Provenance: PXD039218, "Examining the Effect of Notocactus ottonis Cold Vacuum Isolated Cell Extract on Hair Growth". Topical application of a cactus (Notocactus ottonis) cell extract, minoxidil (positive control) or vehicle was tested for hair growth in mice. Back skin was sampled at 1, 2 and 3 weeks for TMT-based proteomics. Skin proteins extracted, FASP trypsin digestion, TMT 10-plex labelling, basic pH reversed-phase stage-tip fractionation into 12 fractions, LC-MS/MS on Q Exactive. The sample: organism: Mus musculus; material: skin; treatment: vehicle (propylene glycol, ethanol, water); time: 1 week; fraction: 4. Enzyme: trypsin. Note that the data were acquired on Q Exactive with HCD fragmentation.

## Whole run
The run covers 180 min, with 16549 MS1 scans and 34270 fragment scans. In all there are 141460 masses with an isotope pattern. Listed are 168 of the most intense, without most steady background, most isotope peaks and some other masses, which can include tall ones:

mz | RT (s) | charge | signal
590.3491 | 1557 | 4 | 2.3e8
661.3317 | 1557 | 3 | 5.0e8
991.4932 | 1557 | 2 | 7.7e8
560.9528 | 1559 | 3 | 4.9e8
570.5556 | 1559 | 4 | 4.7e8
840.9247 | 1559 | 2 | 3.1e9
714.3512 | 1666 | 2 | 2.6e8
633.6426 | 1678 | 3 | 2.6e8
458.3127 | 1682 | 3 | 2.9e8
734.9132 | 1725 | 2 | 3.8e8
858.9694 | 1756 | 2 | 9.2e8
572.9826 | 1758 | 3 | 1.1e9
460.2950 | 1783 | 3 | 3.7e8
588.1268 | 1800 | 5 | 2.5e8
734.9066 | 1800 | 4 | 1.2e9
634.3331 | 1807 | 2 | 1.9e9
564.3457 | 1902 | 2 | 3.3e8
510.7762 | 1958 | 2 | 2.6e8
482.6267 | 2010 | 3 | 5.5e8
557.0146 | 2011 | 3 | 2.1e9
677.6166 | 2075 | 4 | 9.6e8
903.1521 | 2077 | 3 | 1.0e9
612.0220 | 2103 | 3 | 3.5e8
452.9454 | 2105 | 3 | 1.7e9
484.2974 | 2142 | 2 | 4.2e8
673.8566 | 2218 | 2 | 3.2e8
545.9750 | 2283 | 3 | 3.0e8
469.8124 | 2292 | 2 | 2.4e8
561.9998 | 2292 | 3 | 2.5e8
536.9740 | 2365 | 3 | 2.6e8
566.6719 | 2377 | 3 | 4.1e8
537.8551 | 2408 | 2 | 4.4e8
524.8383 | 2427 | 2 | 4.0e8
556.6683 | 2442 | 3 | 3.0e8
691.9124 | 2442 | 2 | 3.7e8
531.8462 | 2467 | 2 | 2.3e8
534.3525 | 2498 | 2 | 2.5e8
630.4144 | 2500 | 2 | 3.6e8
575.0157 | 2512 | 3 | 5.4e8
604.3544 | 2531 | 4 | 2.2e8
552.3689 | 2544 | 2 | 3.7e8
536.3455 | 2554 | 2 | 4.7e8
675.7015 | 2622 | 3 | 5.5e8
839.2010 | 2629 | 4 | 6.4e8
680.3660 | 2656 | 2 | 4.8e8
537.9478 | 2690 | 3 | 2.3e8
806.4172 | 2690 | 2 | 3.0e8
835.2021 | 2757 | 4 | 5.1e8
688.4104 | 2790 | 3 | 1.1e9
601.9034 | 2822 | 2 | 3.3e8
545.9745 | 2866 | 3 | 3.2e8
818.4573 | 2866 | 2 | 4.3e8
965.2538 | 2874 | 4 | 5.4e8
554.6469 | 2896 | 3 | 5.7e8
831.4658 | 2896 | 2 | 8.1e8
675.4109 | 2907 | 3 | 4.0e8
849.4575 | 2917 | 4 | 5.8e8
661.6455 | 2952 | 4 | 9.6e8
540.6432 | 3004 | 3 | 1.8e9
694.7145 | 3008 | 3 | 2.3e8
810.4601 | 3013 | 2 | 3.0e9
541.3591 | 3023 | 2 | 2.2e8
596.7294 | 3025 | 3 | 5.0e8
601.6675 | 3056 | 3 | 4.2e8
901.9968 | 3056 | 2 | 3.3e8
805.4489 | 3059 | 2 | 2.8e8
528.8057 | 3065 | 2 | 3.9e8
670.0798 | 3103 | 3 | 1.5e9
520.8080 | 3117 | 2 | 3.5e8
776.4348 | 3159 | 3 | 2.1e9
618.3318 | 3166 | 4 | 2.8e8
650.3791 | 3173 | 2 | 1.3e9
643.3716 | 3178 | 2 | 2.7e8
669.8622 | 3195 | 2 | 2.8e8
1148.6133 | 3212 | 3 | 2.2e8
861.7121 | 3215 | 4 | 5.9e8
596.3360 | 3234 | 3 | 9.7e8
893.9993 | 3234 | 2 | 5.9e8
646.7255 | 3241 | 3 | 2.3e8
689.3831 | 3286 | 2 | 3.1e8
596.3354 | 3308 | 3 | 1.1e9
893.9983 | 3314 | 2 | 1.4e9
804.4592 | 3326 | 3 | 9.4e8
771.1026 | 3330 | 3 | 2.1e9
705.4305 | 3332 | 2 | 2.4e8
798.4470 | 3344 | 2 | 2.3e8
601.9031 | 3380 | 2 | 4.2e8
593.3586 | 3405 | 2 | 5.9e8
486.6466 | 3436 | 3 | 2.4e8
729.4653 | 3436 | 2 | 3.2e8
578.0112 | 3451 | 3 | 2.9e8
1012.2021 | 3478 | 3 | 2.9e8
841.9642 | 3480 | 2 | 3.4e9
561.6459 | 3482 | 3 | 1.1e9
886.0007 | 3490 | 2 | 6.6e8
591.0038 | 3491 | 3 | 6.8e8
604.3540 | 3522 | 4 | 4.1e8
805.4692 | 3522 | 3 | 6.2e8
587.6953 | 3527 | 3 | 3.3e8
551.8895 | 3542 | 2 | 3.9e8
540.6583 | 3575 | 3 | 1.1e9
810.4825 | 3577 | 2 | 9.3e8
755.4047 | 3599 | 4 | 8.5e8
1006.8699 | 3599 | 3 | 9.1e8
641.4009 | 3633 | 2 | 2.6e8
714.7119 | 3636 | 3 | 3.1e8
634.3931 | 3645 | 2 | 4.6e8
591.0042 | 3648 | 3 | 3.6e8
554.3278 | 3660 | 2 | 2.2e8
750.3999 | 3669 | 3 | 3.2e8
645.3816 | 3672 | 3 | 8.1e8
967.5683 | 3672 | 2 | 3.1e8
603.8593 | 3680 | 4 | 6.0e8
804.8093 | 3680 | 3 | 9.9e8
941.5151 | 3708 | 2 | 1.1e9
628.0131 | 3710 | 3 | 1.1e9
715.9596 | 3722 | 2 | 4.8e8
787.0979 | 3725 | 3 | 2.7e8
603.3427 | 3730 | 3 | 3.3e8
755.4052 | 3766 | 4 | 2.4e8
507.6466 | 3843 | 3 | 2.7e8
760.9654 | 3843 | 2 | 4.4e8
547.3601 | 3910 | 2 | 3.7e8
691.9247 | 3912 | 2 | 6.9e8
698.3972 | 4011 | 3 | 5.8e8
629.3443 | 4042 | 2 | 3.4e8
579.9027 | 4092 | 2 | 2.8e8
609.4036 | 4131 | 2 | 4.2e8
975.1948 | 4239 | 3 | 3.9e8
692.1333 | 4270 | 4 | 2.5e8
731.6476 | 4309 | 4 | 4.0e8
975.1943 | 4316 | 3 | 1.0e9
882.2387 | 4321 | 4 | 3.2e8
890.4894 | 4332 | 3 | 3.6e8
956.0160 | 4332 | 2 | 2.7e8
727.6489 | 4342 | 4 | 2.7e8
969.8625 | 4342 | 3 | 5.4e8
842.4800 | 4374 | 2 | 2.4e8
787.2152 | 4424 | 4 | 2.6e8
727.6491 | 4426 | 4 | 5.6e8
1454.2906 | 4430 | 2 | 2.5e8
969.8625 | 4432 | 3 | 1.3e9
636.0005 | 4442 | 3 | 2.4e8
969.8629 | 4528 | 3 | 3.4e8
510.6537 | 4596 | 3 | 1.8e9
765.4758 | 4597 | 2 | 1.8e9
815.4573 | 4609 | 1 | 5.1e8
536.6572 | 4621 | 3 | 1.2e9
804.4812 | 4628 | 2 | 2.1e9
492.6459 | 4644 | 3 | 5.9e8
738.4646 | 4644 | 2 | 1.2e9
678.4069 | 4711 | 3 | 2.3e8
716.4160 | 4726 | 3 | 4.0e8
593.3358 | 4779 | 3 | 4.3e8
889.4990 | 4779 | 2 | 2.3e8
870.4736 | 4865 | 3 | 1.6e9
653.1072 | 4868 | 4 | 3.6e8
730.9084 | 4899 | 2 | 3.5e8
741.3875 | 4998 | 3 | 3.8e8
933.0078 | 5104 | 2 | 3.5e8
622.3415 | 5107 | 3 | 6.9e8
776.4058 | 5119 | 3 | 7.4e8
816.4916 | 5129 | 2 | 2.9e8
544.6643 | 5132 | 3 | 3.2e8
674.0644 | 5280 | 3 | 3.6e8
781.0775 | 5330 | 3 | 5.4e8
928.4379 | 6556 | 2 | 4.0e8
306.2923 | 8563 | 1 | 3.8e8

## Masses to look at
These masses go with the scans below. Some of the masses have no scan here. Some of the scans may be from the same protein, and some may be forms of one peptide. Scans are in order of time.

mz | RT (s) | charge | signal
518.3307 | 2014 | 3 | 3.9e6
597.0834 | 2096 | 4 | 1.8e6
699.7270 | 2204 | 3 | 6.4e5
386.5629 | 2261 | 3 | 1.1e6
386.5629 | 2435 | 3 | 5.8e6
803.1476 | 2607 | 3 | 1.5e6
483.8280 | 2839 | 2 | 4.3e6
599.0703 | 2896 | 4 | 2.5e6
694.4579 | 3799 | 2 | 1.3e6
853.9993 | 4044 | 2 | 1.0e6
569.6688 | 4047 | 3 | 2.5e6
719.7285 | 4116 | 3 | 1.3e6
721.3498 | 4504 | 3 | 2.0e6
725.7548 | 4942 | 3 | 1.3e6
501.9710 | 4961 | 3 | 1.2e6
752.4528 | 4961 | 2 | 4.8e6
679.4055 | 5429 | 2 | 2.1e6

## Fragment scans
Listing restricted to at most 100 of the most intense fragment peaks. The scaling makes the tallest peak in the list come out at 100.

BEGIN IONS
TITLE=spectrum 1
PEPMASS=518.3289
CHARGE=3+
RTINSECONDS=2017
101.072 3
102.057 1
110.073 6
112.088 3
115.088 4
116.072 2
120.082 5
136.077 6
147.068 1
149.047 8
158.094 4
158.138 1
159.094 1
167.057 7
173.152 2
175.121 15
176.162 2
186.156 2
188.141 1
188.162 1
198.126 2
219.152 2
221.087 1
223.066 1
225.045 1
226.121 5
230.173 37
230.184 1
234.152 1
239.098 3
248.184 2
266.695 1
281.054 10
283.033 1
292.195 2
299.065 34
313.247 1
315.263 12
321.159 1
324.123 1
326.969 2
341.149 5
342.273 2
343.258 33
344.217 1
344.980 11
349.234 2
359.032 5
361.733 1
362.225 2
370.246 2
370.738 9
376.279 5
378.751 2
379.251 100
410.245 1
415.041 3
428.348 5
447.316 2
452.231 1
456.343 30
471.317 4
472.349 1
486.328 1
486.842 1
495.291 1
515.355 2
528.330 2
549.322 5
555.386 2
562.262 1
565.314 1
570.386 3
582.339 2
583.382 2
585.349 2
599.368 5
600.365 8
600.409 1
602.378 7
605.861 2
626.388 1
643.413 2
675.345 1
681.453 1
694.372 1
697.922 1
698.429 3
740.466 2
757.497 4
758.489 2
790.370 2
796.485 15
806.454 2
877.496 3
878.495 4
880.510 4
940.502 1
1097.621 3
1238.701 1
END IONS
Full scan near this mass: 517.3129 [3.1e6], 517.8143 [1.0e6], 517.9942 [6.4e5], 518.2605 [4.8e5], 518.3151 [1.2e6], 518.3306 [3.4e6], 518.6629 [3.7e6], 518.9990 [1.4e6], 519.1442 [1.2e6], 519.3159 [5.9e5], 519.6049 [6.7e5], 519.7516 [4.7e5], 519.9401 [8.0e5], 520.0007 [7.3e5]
Peptide candidates:
- (tmt)-LLPQDPQK(tmt)R [almost certain]
Source protein: Maleylacetoacetate isomerase (Gstz1, Q9WVL0, Mus musculus)
Fragment ions: Imm-Q (101.072), Imm-R-NH3 (112.088), y1-NH3 (158.094), y1 (175.121), int(PQ-CO) (198.126), int(PQ) (226.121), whole tag (230.173), y2++ (266.695), a1 (315.263), int(PQD) (341.149), b1 (343.258), y4-NH3++ (370.738), y4++ (379.251), a2 (428.348), b2 (456.343), int(QK(tmt)) (486.328), y2-NH3 (515.355), y7++ (549.322), int(PQK(tmt)) (583.382), y8++ (605.861), y3-NH3 (643.413), b4 (681.453), y4-NH3 (740.466), y4 (757.497), b5 (796.485)

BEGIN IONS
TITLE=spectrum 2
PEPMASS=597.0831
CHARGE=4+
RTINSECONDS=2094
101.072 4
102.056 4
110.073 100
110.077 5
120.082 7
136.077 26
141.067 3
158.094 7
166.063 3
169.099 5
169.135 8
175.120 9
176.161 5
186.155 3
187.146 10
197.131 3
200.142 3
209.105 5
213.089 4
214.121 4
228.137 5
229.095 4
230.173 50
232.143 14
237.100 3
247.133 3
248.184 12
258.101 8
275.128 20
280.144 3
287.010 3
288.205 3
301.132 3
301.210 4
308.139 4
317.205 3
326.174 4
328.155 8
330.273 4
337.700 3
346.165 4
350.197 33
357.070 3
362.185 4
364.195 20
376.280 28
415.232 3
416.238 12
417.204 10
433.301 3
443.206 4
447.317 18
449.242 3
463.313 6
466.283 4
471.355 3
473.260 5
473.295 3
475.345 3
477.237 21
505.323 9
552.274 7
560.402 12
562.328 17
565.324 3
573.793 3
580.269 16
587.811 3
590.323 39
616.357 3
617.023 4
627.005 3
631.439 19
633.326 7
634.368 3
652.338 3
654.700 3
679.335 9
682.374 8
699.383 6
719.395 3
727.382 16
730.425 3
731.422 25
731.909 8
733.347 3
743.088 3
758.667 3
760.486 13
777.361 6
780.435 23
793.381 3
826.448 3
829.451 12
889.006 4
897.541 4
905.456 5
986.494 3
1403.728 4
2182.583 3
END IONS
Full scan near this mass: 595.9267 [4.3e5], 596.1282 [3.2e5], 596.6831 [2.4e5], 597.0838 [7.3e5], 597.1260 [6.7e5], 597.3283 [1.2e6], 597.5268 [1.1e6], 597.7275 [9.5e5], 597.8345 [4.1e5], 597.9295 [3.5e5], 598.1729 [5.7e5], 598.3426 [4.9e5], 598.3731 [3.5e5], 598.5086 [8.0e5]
Peptide candidates:
- (tmt)-SC(cam)LHVPVC(cam)K(tmt)DPEEK(tmt) [almost certain]
Source protein: Properdin (Cfp, P11680, Mus musculus)
Fragment ions: Imm-E (102.056), Imm-H (110.073), whole tag (230.173), b1 (317.205), b4++ (364.195), y1 (376.280), a2 (449.242), b2 (477.237), y2 (505.323), a3 (562.328), b3 (590.323), y3-H2O (616.357), int(C(cam)K(tmt)D) (633.326), y3 (634.368), y7++ (682.374), a4 (699.383), b4 (727.382), y4 (731.422), y8++ (731.909), y9++ (780.435), b5 (826.448), int(PVC(cam)K(tmt)D) (829.451)

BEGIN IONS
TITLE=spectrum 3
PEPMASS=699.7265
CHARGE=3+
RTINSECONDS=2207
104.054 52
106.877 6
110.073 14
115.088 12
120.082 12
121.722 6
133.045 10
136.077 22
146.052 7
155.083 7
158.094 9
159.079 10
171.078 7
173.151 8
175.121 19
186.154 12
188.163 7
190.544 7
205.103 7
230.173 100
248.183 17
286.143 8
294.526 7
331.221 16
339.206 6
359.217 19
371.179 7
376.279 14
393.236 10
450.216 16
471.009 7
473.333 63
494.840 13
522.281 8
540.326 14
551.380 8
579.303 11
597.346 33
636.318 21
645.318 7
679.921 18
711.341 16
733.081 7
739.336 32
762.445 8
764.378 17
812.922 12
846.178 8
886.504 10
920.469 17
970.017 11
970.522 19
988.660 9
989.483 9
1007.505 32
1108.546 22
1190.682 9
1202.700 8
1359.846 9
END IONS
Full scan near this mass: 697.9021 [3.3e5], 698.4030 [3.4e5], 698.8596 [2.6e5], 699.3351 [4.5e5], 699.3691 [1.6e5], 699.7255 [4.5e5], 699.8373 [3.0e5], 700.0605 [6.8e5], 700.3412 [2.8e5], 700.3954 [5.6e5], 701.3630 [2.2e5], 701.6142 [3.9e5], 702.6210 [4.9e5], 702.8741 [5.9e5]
Peptide candidates:
- (tmt)-EYGC(cam)PC(cam)ITGK(tmt)PK(tmt) [almost certain]
Source protein: Elongation factor G, mitochondrial (Gfm1, Q8K0D5, Mus musculus)
Fragment ions: Imm-C(cam) (133.045), Imm-Y (136.077), whole tag (230.173), a1 (331.221), b1 (359.217), int(PC(cam)I) (371.179), y1 (376.279), y2 (473.333), y5++ (494.840), b2 (522.281), y6++ (551.380), b3 (579.303), y8++ (679.921), a4 (711.341), b4 (739.336), b10++ (812.922), int(PC(cam)ITGK(tmt)) (886.504), y5 (988.660)

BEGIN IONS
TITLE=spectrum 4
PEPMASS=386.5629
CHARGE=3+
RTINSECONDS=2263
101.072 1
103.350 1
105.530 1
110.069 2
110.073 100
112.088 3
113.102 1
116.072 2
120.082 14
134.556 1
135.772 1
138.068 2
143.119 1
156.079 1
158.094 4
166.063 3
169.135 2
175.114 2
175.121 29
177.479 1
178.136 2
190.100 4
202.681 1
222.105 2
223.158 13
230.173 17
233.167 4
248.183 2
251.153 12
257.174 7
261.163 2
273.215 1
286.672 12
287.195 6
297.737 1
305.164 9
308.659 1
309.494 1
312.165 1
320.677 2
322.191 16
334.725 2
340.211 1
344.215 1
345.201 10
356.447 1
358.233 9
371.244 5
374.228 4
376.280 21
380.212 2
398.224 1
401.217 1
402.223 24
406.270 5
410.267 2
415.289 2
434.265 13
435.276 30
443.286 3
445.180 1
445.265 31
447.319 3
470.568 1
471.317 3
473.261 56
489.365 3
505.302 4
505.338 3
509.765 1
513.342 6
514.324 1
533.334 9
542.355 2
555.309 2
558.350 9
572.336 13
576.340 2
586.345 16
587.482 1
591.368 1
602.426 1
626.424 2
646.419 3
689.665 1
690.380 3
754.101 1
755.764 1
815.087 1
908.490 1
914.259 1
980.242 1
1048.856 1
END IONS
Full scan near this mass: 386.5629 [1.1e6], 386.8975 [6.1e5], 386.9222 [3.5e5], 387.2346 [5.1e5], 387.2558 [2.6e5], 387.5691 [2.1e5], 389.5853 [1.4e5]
Peptide candidates:
- (tmt)-GGELPGSRR [highly likely]
Source protein: PHD finger protein 24 (Phf24, Q80TL4, Mus musculus)
Fragment ions: Imm-R-NH3 (112.088), y1-NH3 (158.094), y1 (175.121), whole tag (230.173), y5++ (286.672), b1 (287.195), b2 (344.215), a3 (445.265), b3 (473.261), y5-NH3 (555.309), a4 (558.350), y5 (572.336), b4 (586.345)

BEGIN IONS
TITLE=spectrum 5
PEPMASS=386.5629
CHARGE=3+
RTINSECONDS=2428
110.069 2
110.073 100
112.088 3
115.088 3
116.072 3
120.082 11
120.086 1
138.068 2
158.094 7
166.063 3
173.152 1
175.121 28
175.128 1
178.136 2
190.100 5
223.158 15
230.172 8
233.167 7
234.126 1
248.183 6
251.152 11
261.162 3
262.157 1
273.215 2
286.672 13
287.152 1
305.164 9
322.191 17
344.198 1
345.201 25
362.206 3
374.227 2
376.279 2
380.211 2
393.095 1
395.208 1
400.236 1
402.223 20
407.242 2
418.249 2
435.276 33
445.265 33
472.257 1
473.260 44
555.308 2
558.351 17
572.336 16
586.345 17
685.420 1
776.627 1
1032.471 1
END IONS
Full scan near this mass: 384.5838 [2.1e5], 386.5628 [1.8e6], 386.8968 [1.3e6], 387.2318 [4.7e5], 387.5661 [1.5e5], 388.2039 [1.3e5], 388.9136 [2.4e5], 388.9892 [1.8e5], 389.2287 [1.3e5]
The same precursor as scan 4, but 3 min later. The peaks in common include scan 4's b3, b4, y1, y5 and y5++.
Peptide candidates:
- (tmt)-GGELPGSRR [highly likely]
Source protein: PHD finger protein 24 (Phf24, Q80TL4, Mus musculus)
Fragment ions: Imm-R-NH3 (112.088), y1-NH3 (158.094), y1 (175.121), whole tag (230.172), y5++ (286.672), y3-H2O (400.236), y3 (418.249), a3 (445.265), b3 (473.260), y5-NH3 (555.308), a4 (558.351), y5 (572.336), b4 (586.345), y6 (685.420)

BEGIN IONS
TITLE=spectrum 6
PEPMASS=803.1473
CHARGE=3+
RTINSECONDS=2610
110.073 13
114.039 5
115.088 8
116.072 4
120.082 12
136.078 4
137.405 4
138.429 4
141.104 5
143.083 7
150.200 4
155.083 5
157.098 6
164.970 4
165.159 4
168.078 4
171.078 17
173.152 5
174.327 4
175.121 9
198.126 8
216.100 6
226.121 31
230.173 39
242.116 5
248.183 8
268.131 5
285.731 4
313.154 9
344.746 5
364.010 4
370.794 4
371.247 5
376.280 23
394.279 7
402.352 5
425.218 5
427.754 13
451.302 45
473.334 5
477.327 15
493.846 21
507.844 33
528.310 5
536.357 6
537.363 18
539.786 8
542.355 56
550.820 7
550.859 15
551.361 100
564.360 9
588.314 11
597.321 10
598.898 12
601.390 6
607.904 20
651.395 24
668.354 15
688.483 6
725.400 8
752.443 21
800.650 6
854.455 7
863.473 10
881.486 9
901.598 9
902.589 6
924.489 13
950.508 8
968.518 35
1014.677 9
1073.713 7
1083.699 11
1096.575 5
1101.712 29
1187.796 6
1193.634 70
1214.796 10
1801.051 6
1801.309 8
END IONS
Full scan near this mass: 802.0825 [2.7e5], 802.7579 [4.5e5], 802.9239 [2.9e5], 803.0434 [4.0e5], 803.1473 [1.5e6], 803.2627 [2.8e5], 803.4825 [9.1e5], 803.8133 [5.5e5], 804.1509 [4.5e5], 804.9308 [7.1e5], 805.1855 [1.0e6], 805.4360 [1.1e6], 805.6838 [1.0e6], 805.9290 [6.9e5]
Peptide candidates:
- (tmt)-K(tmt)TVNLSIPQSETSSTK(tmt) [almost certain]
Source protein: AMP deaminase 1 (Ampd1, Q3V1D3, Mus musculus)
Fragment ions: int(PQ-CO) (198.126), int(QS) (216.100), int(PQ) (226.121), whole tag (230.173), int(PQS) (313.154), b2++ (344.746), y1 (376.280), b3++ (394.279), b4++ (451.302), y2 (477.327), b5++ (507.844), y8-H2O++ (539.786), b6-H2O++ (542.355), b6++ (551.361), y3 (564.360), y9-H2O++ (588.314), y9++ (597.321), b7-H2O++ (598.898), b7++ (607.904), y4 (651.395), b2 (688.483), y5 (752.443), y6-H2O (863.473), y6 (881.486), b4 (901.598), y7-H2O (950.508), y7 (968.518), b5 (1014.677), a6 (1073.713), b6-H2O (1083.699), y8 (1096.575), b6 (1101.712), y9 (1193.634), b7 (1214.796)

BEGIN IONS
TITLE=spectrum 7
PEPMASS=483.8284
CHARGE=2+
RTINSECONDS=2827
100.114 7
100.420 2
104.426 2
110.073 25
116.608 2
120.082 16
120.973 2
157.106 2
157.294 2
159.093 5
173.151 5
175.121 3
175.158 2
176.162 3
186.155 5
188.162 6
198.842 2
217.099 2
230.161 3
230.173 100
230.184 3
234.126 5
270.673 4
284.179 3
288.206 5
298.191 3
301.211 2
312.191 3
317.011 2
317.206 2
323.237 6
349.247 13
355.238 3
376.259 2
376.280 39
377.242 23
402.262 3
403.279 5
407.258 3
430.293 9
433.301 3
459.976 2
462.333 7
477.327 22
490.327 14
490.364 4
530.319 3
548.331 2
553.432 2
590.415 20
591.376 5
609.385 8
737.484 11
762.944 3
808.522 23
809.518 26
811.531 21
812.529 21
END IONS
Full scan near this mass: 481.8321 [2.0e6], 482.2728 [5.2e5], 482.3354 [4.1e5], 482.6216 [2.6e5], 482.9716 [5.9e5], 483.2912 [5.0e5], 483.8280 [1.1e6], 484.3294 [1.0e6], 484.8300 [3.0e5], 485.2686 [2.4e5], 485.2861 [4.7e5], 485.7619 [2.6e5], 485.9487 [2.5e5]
Peptide candidates: unknown

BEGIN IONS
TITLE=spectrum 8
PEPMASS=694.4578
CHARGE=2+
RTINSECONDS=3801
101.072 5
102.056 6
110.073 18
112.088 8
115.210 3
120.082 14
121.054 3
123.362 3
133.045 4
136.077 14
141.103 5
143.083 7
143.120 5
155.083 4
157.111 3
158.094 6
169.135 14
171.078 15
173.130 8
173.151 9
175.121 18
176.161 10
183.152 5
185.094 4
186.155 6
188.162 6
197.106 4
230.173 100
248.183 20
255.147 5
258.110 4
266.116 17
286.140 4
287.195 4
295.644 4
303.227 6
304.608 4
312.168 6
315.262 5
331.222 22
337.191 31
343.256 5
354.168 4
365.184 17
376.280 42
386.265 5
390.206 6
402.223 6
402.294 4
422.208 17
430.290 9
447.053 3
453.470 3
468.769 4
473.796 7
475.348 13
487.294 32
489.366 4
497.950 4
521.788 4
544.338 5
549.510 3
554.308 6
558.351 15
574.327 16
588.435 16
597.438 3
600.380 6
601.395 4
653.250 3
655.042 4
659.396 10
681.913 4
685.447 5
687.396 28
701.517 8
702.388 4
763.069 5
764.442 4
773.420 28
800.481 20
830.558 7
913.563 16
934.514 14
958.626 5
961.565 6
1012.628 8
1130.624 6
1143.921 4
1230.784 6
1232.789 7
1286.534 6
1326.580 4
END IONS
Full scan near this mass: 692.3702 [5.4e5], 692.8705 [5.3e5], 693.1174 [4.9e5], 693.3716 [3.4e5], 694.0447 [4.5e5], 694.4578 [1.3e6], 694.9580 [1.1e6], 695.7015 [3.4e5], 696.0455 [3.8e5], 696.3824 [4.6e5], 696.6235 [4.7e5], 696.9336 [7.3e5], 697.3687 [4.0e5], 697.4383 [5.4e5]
Peptide candidates:
- (tmt)-TVQELLVK(tmt) [almost certain]
Source protein: Tuftelin (Tuft1, O08970, Mus musculus)
Fragment ions: Imm-Q (101.072), Imm-E (102.056), whole tag (230.173), a1 (303.227), b1 (331.222), y1 (376.280), a2 (402.294), b2 (430.290), y2 (475.348), b3 (558.351), y3 (588.435), a4 (659.396), precursor-H2O++ (685.447), b4 (687.396), y4 (701.517), b5 (800.481), y5 (830.558), b6 (913.563), y6 (958.626), b7 (1012.628)

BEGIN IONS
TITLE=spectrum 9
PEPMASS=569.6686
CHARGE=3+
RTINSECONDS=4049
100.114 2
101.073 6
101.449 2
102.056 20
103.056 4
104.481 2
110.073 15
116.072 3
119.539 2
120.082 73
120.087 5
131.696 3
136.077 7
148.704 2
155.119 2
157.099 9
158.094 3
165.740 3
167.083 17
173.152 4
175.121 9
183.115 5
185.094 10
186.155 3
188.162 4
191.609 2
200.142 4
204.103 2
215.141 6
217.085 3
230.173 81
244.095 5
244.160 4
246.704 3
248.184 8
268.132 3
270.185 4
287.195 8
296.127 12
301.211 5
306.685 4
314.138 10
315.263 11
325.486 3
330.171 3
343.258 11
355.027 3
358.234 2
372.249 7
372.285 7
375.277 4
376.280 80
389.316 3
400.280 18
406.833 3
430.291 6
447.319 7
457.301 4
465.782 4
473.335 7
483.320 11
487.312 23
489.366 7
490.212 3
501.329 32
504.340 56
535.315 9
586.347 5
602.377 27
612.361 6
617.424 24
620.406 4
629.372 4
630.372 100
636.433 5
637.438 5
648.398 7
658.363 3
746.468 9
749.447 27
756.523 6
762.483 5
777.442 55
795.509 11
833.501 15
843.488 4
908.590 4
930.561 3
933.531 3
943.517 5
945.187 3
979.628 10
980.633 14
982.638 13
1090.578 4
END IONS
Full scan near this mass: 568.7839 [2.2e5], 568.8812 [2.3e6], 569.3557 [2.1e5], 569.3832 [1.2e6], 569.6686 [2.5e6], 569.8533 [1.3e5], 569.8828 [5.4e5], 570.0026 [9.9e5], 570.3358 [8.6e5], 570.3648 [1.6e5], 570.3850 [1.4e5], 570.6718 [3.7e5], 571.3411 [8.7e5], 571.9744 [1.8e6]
Peptide candidates:
- (tmt)-GLTEFPSELQK(tmt) [almost certain]
Source protein: Leucine-rich repeat-containing protein 57 (Lrrc57, Q9D1G5, Mus musculus)
Fragment ions: Imm-Q (101.073), Imm-E (102.056), Imm-F (120.082), int(PS-CO) (157.099), int(PS-H2O) (167.083), int(PS) (185.094), int(LT) (215.141), int(SE) (217.085), whole tag (230.173), y2-NH3++ (244.160), b1 (287.195), int(PSE-H2O) (296.127), int(PSE) (314.138), int(SEL) (330.171), a2 (372.285), y1 (376.280), b2 (400.280), y6++ (465.782), a3 (473.335), b3-H2O (483.320), y2-NH3 (487.312), b3 (501.329), y2 (504.340), a4 (602.377), b4-H2O (612.361), y3 (617.424), b4 (630.372), y4 (746.468), a5 (749.447), b5 (777.442), y5 (833.501), y6 (930.561), b7-H2O (943.517), b8 (1090.578)

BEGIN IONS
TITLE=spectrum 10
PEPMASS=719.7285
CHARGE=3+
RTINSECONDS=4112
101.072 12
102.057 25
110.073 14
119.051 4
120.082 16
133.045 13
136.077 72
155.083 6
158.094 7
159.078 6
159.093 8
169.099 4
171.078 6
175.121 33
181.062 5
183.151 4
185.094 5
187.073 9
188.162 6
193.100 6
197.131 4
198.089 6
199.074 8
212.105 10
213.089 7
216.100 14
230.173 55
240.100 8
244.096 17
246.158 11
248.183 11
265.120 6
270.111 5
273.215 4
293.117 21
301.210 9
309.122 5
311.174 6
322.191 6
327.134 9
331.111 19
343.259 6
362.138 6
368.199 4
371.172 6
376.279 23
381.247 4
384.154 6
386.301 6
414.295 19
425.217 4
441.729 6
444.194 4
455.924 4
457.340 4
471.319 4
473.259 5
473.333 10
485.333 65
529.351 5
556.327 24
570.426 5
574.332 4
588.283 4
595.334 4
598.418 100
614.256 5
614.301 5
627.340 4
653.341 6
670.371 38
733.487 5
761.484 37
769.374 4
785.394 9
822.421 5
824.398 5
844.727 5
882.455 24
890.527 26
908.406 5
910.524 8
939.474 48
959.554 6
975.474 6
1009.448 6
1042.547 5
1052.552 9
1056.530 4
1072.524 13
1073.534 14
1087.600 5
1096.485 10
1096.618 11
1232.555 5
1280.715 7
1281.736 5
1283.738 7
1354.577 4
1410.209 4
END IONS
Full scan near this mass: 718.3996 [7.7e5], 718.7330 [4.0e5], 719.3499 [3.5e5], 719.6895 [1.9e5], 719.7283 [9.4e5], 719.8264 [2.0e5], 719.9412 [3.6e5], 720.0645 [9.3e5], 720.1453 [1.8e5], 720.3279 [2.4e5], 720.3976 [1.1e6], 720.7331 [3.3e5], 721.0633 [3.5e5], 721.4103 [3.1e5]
Peptide candidates:
- (tmt)-ALAIYESQLGPDNPNVAR [almost certain]
Source protein: Kinesin light chain 4 (Klc4, Q9DBS5, Mus musculus)
Fragment ions: Imm-Q (101.072), Imm-E (102.057), Imm-Y (136.077), int(GP) (155.083), y1-NH3 (158.094), y1 (175.121), int(PD-CO) (185.094), int(SQ-H2O) (198.089), int(NP) (212.105), int(PD) (213.089), int(SQ) (216.100), whole tag (230.173), y2 (246.158), int(YE-CO) (265.120), int(GPD) (270.111), a1 (273.215), int(YE) (293.117), b1 (301.210), int(PNV) (311.174), int(PDN) (327.134), int(GPDN) (384.154), a2 (386.301), b2 (414.295), int(NPNV) (425.217), y8++ (441.729), a3 (457.340), b3 (485.333), y5 (556.327), a4 (570.426), b4 (598.418), y6-NH3 (653.341), y6 (670.371), a5 (733.487), b5 (761.484), y7 (785.394), y8 (882.455), b6 (890.527), y9 (939.474), b7-H2O (959.554), y10 (1052.552), b8-H2O (1087.600)

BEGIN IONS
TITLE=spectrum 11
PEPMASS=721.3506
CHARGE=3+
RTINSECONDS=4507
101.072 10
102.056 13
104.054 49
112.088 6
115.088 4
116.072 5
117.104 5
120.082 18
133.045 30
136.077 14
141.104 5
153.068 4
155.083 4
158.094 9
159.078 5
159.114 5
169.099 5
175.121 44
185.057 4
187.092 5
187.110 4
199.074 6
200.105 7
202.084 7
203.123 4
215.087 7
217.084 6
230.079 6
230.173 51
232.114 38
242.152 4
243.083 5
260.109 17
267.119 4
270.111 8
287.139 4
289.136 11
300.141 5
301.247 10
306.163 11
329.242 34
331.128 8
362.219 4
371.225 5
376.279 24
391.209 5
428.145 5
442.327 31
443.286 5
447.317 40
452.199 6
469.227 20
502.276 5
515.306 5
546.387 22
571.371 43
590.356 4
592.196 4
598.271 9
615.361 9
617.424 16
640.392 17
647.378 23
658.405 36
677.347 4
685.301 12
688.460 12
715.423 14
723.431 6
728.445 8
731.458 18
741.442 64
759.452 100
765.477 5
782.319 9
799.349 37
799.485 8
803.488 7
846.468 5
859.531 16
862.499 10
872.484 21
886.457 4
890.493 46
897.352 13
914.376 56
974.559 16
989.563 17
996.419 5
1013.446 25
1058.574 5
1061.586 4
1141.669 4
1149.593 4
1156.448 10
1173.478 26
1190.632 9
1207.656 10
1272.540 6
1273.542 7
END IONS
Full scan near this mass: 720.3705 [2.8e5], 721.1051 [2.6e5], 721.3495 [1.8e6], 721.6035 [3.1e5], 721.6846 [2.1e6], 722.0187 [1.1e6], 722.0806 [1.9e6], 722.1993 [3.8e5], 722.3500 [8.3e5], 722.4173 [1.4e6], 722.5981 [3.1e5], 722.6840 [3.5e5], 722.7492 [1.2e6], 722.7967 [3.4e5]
Peptide candidates:
- (tmt)-VLESTMVC(cam)VDNSEYMR [almost certain]
Source protein: 26S proteasome non-ATPase regulatory subunit 4 (Psmd4, O35226, Mus musculus)
Fragment ions: Imm-E (102.056), Imm-M (104.054), Imm-R-NH3 (112.088), Imm-C(cam) (133.045), Imm-Y (136.077), y1-NH3 (158.094), y1 (175.121), int(ES-H2O) (199.074), int(NS) (202.084), int(ES) (217.084), int(DN) (230.079), whole tag (230.173), int(VC(cam)-CO) (232.114), int(VC(cam)) (260.109), y2-NH3 (289.136), a1 (301.247), y2 (306.163), b1 (329.242), int(NSE) (331.128), b2 (442.327), y3-NH3 (452.199), y3 (469.227), b3 (571.371), y4 (598.271), b4-H2O (640.392), b4 (658.405), y5 (685.301), a5 (731.458), b5-H2O (741.442), b5 (759.452), y6-NH3 (782.319), y6 (799.349), a6 (862.499), b6-H2O (872.484), b6 (890.493), y7-NH3 (897.352), y7 (914.376), b7 (989.563), y8-NH3 (996.419), y8 (1013.446), b8 (1149.593), y9-NH3 (1156.448), y9 (1173.478), y10 (1272.540), y10 M+1 (1273.542)

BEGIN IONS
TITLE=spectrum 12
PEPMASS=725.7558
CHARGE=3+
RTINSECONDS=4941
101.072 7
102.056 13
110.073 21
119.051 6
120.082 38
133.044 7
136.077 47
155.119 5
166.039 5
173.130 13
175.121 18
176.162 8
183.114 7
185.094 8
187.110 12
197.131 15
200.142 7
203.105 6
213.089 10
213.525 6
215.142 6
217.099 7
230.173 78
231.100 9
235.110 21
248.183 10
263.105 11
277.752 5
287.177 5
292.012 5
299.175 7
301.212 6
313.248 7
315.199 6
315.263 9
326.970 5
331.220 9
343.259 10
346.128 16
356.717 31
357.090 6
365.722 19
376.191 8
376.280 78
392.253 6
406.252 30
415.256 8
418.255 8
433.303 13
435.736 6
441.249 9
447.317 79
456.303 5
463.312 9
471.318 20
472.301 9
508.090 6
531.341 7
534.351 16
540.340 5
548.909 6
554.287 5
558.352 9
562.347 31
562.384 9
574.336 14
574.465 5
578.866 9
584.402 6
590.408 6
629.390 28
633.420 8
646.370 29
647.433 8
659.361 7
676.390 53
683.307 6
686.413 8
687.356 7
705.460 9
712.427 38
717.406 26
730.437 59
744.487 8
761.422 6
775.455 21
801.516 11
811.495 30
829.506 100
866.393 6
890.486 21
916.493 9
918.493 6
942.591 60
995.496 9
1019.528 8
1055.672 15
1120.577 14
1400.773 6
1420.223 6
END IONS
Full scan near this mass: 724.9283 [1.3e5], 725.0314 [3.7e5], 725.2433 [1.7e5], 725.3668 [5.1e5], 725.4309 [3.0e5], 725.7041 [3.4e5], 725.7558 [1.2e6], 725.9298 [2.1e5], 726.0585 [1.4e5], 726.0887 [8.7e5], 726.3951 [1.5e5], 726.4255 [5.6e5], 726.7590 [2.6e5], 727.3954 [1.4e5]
Peptide candidates:
- (tmt)-IQSATVLLTEDVNDAK(tmt) [almost certain]
Source protein: F-box only protein 22 (Fbxo22, Q78JE5, Mus musculus)
Fragment ions: Imm-Q (101.072), Imm-E (102.056), int(LT-H2O) (197.131), int(TE-CO) (203.105), int(TE-H2O) (213.089), int(LT) (215.142), whole tag (230.173), int(TE) (231.100), a1 (315.263), b1 (343.259), int(TED) (346.128), y1 (376.280), y2 (447.317), b2 (471.318), b3-H2O (540.340), b3 (558.352), y3 (562.347), b4 (629.390), y4-NH3 (659.361), y4 (676.390), b5-H2O (712.427), b5 (730.437), y5 (775.455), a6 (801.516), b6-H2O (811.495), b6 (829.506), y6 (890.486), b7 (942.591), y7 (1019.528), b8 (1055.672), y8 (1120.577)

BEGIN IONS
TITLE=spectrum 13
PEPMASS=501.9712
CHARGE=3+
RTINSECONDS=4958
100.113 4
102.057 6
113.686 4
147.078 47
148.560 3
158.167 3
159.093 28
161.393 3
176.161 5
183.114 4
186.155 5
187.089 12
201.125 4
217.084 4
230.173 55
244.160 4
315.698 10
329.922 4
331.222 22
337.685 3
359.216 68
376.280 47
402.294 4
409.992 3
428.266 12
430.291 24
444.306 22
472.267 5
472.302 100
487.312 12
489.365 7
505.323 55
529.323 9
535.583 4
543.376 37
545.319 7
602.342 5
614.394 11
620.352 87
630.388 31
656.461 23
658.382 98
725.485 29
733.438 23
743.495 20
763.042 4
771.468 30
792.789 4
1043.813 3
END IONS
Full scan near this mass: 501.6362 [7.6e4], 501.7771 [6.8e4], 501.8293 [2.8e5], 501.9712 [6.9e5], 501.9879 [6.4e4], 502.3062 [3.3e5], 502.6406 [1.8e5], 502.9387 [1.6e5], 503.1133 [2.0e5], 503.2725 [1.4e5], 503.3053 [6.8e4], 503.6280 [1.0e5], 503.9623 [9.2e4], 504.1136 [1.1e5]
Peptide candidates:
- (tmt)-ELWIIDEK(tmt) [almost certain]
Source protein: Electron transfer flavoprotein-ubiquinone oxidoreductase, mitochondrial (Etfdh, Q921G7, Mus musculus)
Fragment ions: Imm-E (102.057), Imm-W (159.093), whole tag (230.173), y2-H2O++ (244.160), a1 (331.222), b1 (359.216), y1 (376.280), a2 (444.306), b2 (472.302), y2-H2O (487.312), y2 (505.323), y3-H2O (602.342), y3 (620.352), a3 (630.388), b3 (658.382), y4 (733.438), b4 (771.468)

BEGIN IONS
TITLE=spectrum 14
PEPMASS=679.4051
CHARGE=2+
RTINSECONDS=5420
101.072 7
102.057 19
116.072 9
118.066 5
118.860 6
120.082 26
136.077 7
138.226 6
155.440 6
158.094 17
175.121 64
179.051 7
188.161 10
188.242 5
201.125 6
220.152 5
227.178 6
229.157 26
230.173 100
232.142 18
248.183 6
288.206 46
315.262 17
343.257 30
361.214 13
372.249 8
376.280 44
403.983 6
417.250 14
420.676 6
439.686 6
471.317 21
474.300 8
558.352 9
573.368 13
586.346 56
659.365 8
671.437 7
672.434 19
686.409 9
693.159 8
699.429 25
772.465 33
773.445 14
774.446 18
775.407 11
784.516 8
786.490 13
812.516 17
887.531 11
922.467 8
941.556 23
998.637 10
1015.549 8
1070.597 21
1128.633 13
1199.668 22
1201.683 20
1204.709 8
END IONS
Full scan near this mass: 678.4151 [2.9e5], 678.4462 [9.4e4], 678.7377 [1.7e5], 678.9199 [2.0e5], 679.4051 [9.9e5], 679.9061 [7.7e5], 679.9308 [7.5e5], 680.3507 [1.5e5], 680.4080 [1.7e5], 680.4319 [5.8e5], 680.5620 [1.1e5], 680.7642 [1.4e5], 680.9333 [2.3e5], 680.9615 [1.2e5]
Peptide candidates:
- (tmt)-LQDLIEEIR [almost certain]
Source protein: AP-1 complex subunit gamma-like 2 (Ap1g2, O88512, Mus musculus)
Fragment ions: Imm-Q (101.072), Imm-E (102.057), y1-NH3 (158.094), y1 (175.121), int(LI) (227.178), whole tag (230.173), y2 (288.206), a1 (315.262), b1 (343.257), y3 (417.250), b2 (471.317), a3 (558.352), b3 (586.346), a4 (671.437), b4 (699.429), y6 (772.465), a5 (784.516), b5 (812.516), b6 (941.556), y8 (1015.549), b7 (1070.597)

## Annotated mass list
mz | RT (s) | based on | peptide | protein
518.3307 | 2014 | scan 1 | (tmt)-LLPQDPQK(tmt)R | Gstz1
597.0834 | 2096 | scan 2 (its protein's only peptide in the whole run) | (tmt)-SC(cam)LHVPVC(cam)K(tmt)DPEEK(tmt) | Cfp (rests on one peptide)
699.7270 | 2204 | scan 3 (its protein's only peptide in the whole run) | (tmt)-EYGC(cam)PC(cam)ITGK(tmt)PK(tmt) | Gfm1 (rests on one peptide)
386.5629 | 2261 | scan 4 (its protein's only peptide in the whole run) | (tmt)-GGELPGSRR | Phf24 (rests on one peptide)
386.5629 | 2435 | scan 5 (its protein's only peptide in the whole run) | (tmt)-GGELPGSRR | Phf24 (rests on one peptide)
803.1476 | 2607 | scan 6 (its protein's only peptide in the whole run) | (tmt)-K(tmt)TVNLSIPQSETSSTK(tmt) | Ampd1 (rests on one peptide)
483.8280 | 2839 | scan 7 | not assigned | -
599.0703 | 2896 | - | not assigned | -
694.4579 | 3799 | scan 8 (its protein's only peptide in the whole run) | (tmt)-TVQELLVK(tmt) | Tuft1 (rests on one peptide)
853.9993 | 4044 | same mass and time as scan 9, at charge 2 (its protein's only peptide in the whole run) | (tmt)-GLTEFPSELQK(tmt) | Lrrc57 (rests on one peptide)
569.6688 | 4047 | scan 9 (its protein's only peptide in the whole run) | (tmt)-GLTEFPSELQK(tmt) | Lrrc57 (rests on one peptide)
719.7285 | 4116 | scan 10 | (tmt)-ALAIYESQLGPDNPNVAR | Klc4
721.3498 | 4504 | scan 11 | (tmt)-VLESTMVC(cam)VDNSEYMR | Psmd4
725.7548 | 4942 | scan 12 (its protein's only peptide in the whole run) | (tmt)-IQSATVLLTEDVNDAK(tmt) | Fbxo22 (rests on one peptide)
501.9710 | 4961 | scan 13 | (tmt)-ELWIIDEK(tmt) | Etfdh
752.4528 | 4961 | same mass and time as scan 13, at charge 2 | (tmt)-ELWIIDEK(tmt) | Etfdh
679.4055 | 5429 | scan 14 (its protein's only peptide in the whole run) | (tmt)-LQDLIEEIR | Ap1g2 (rests on one peptide)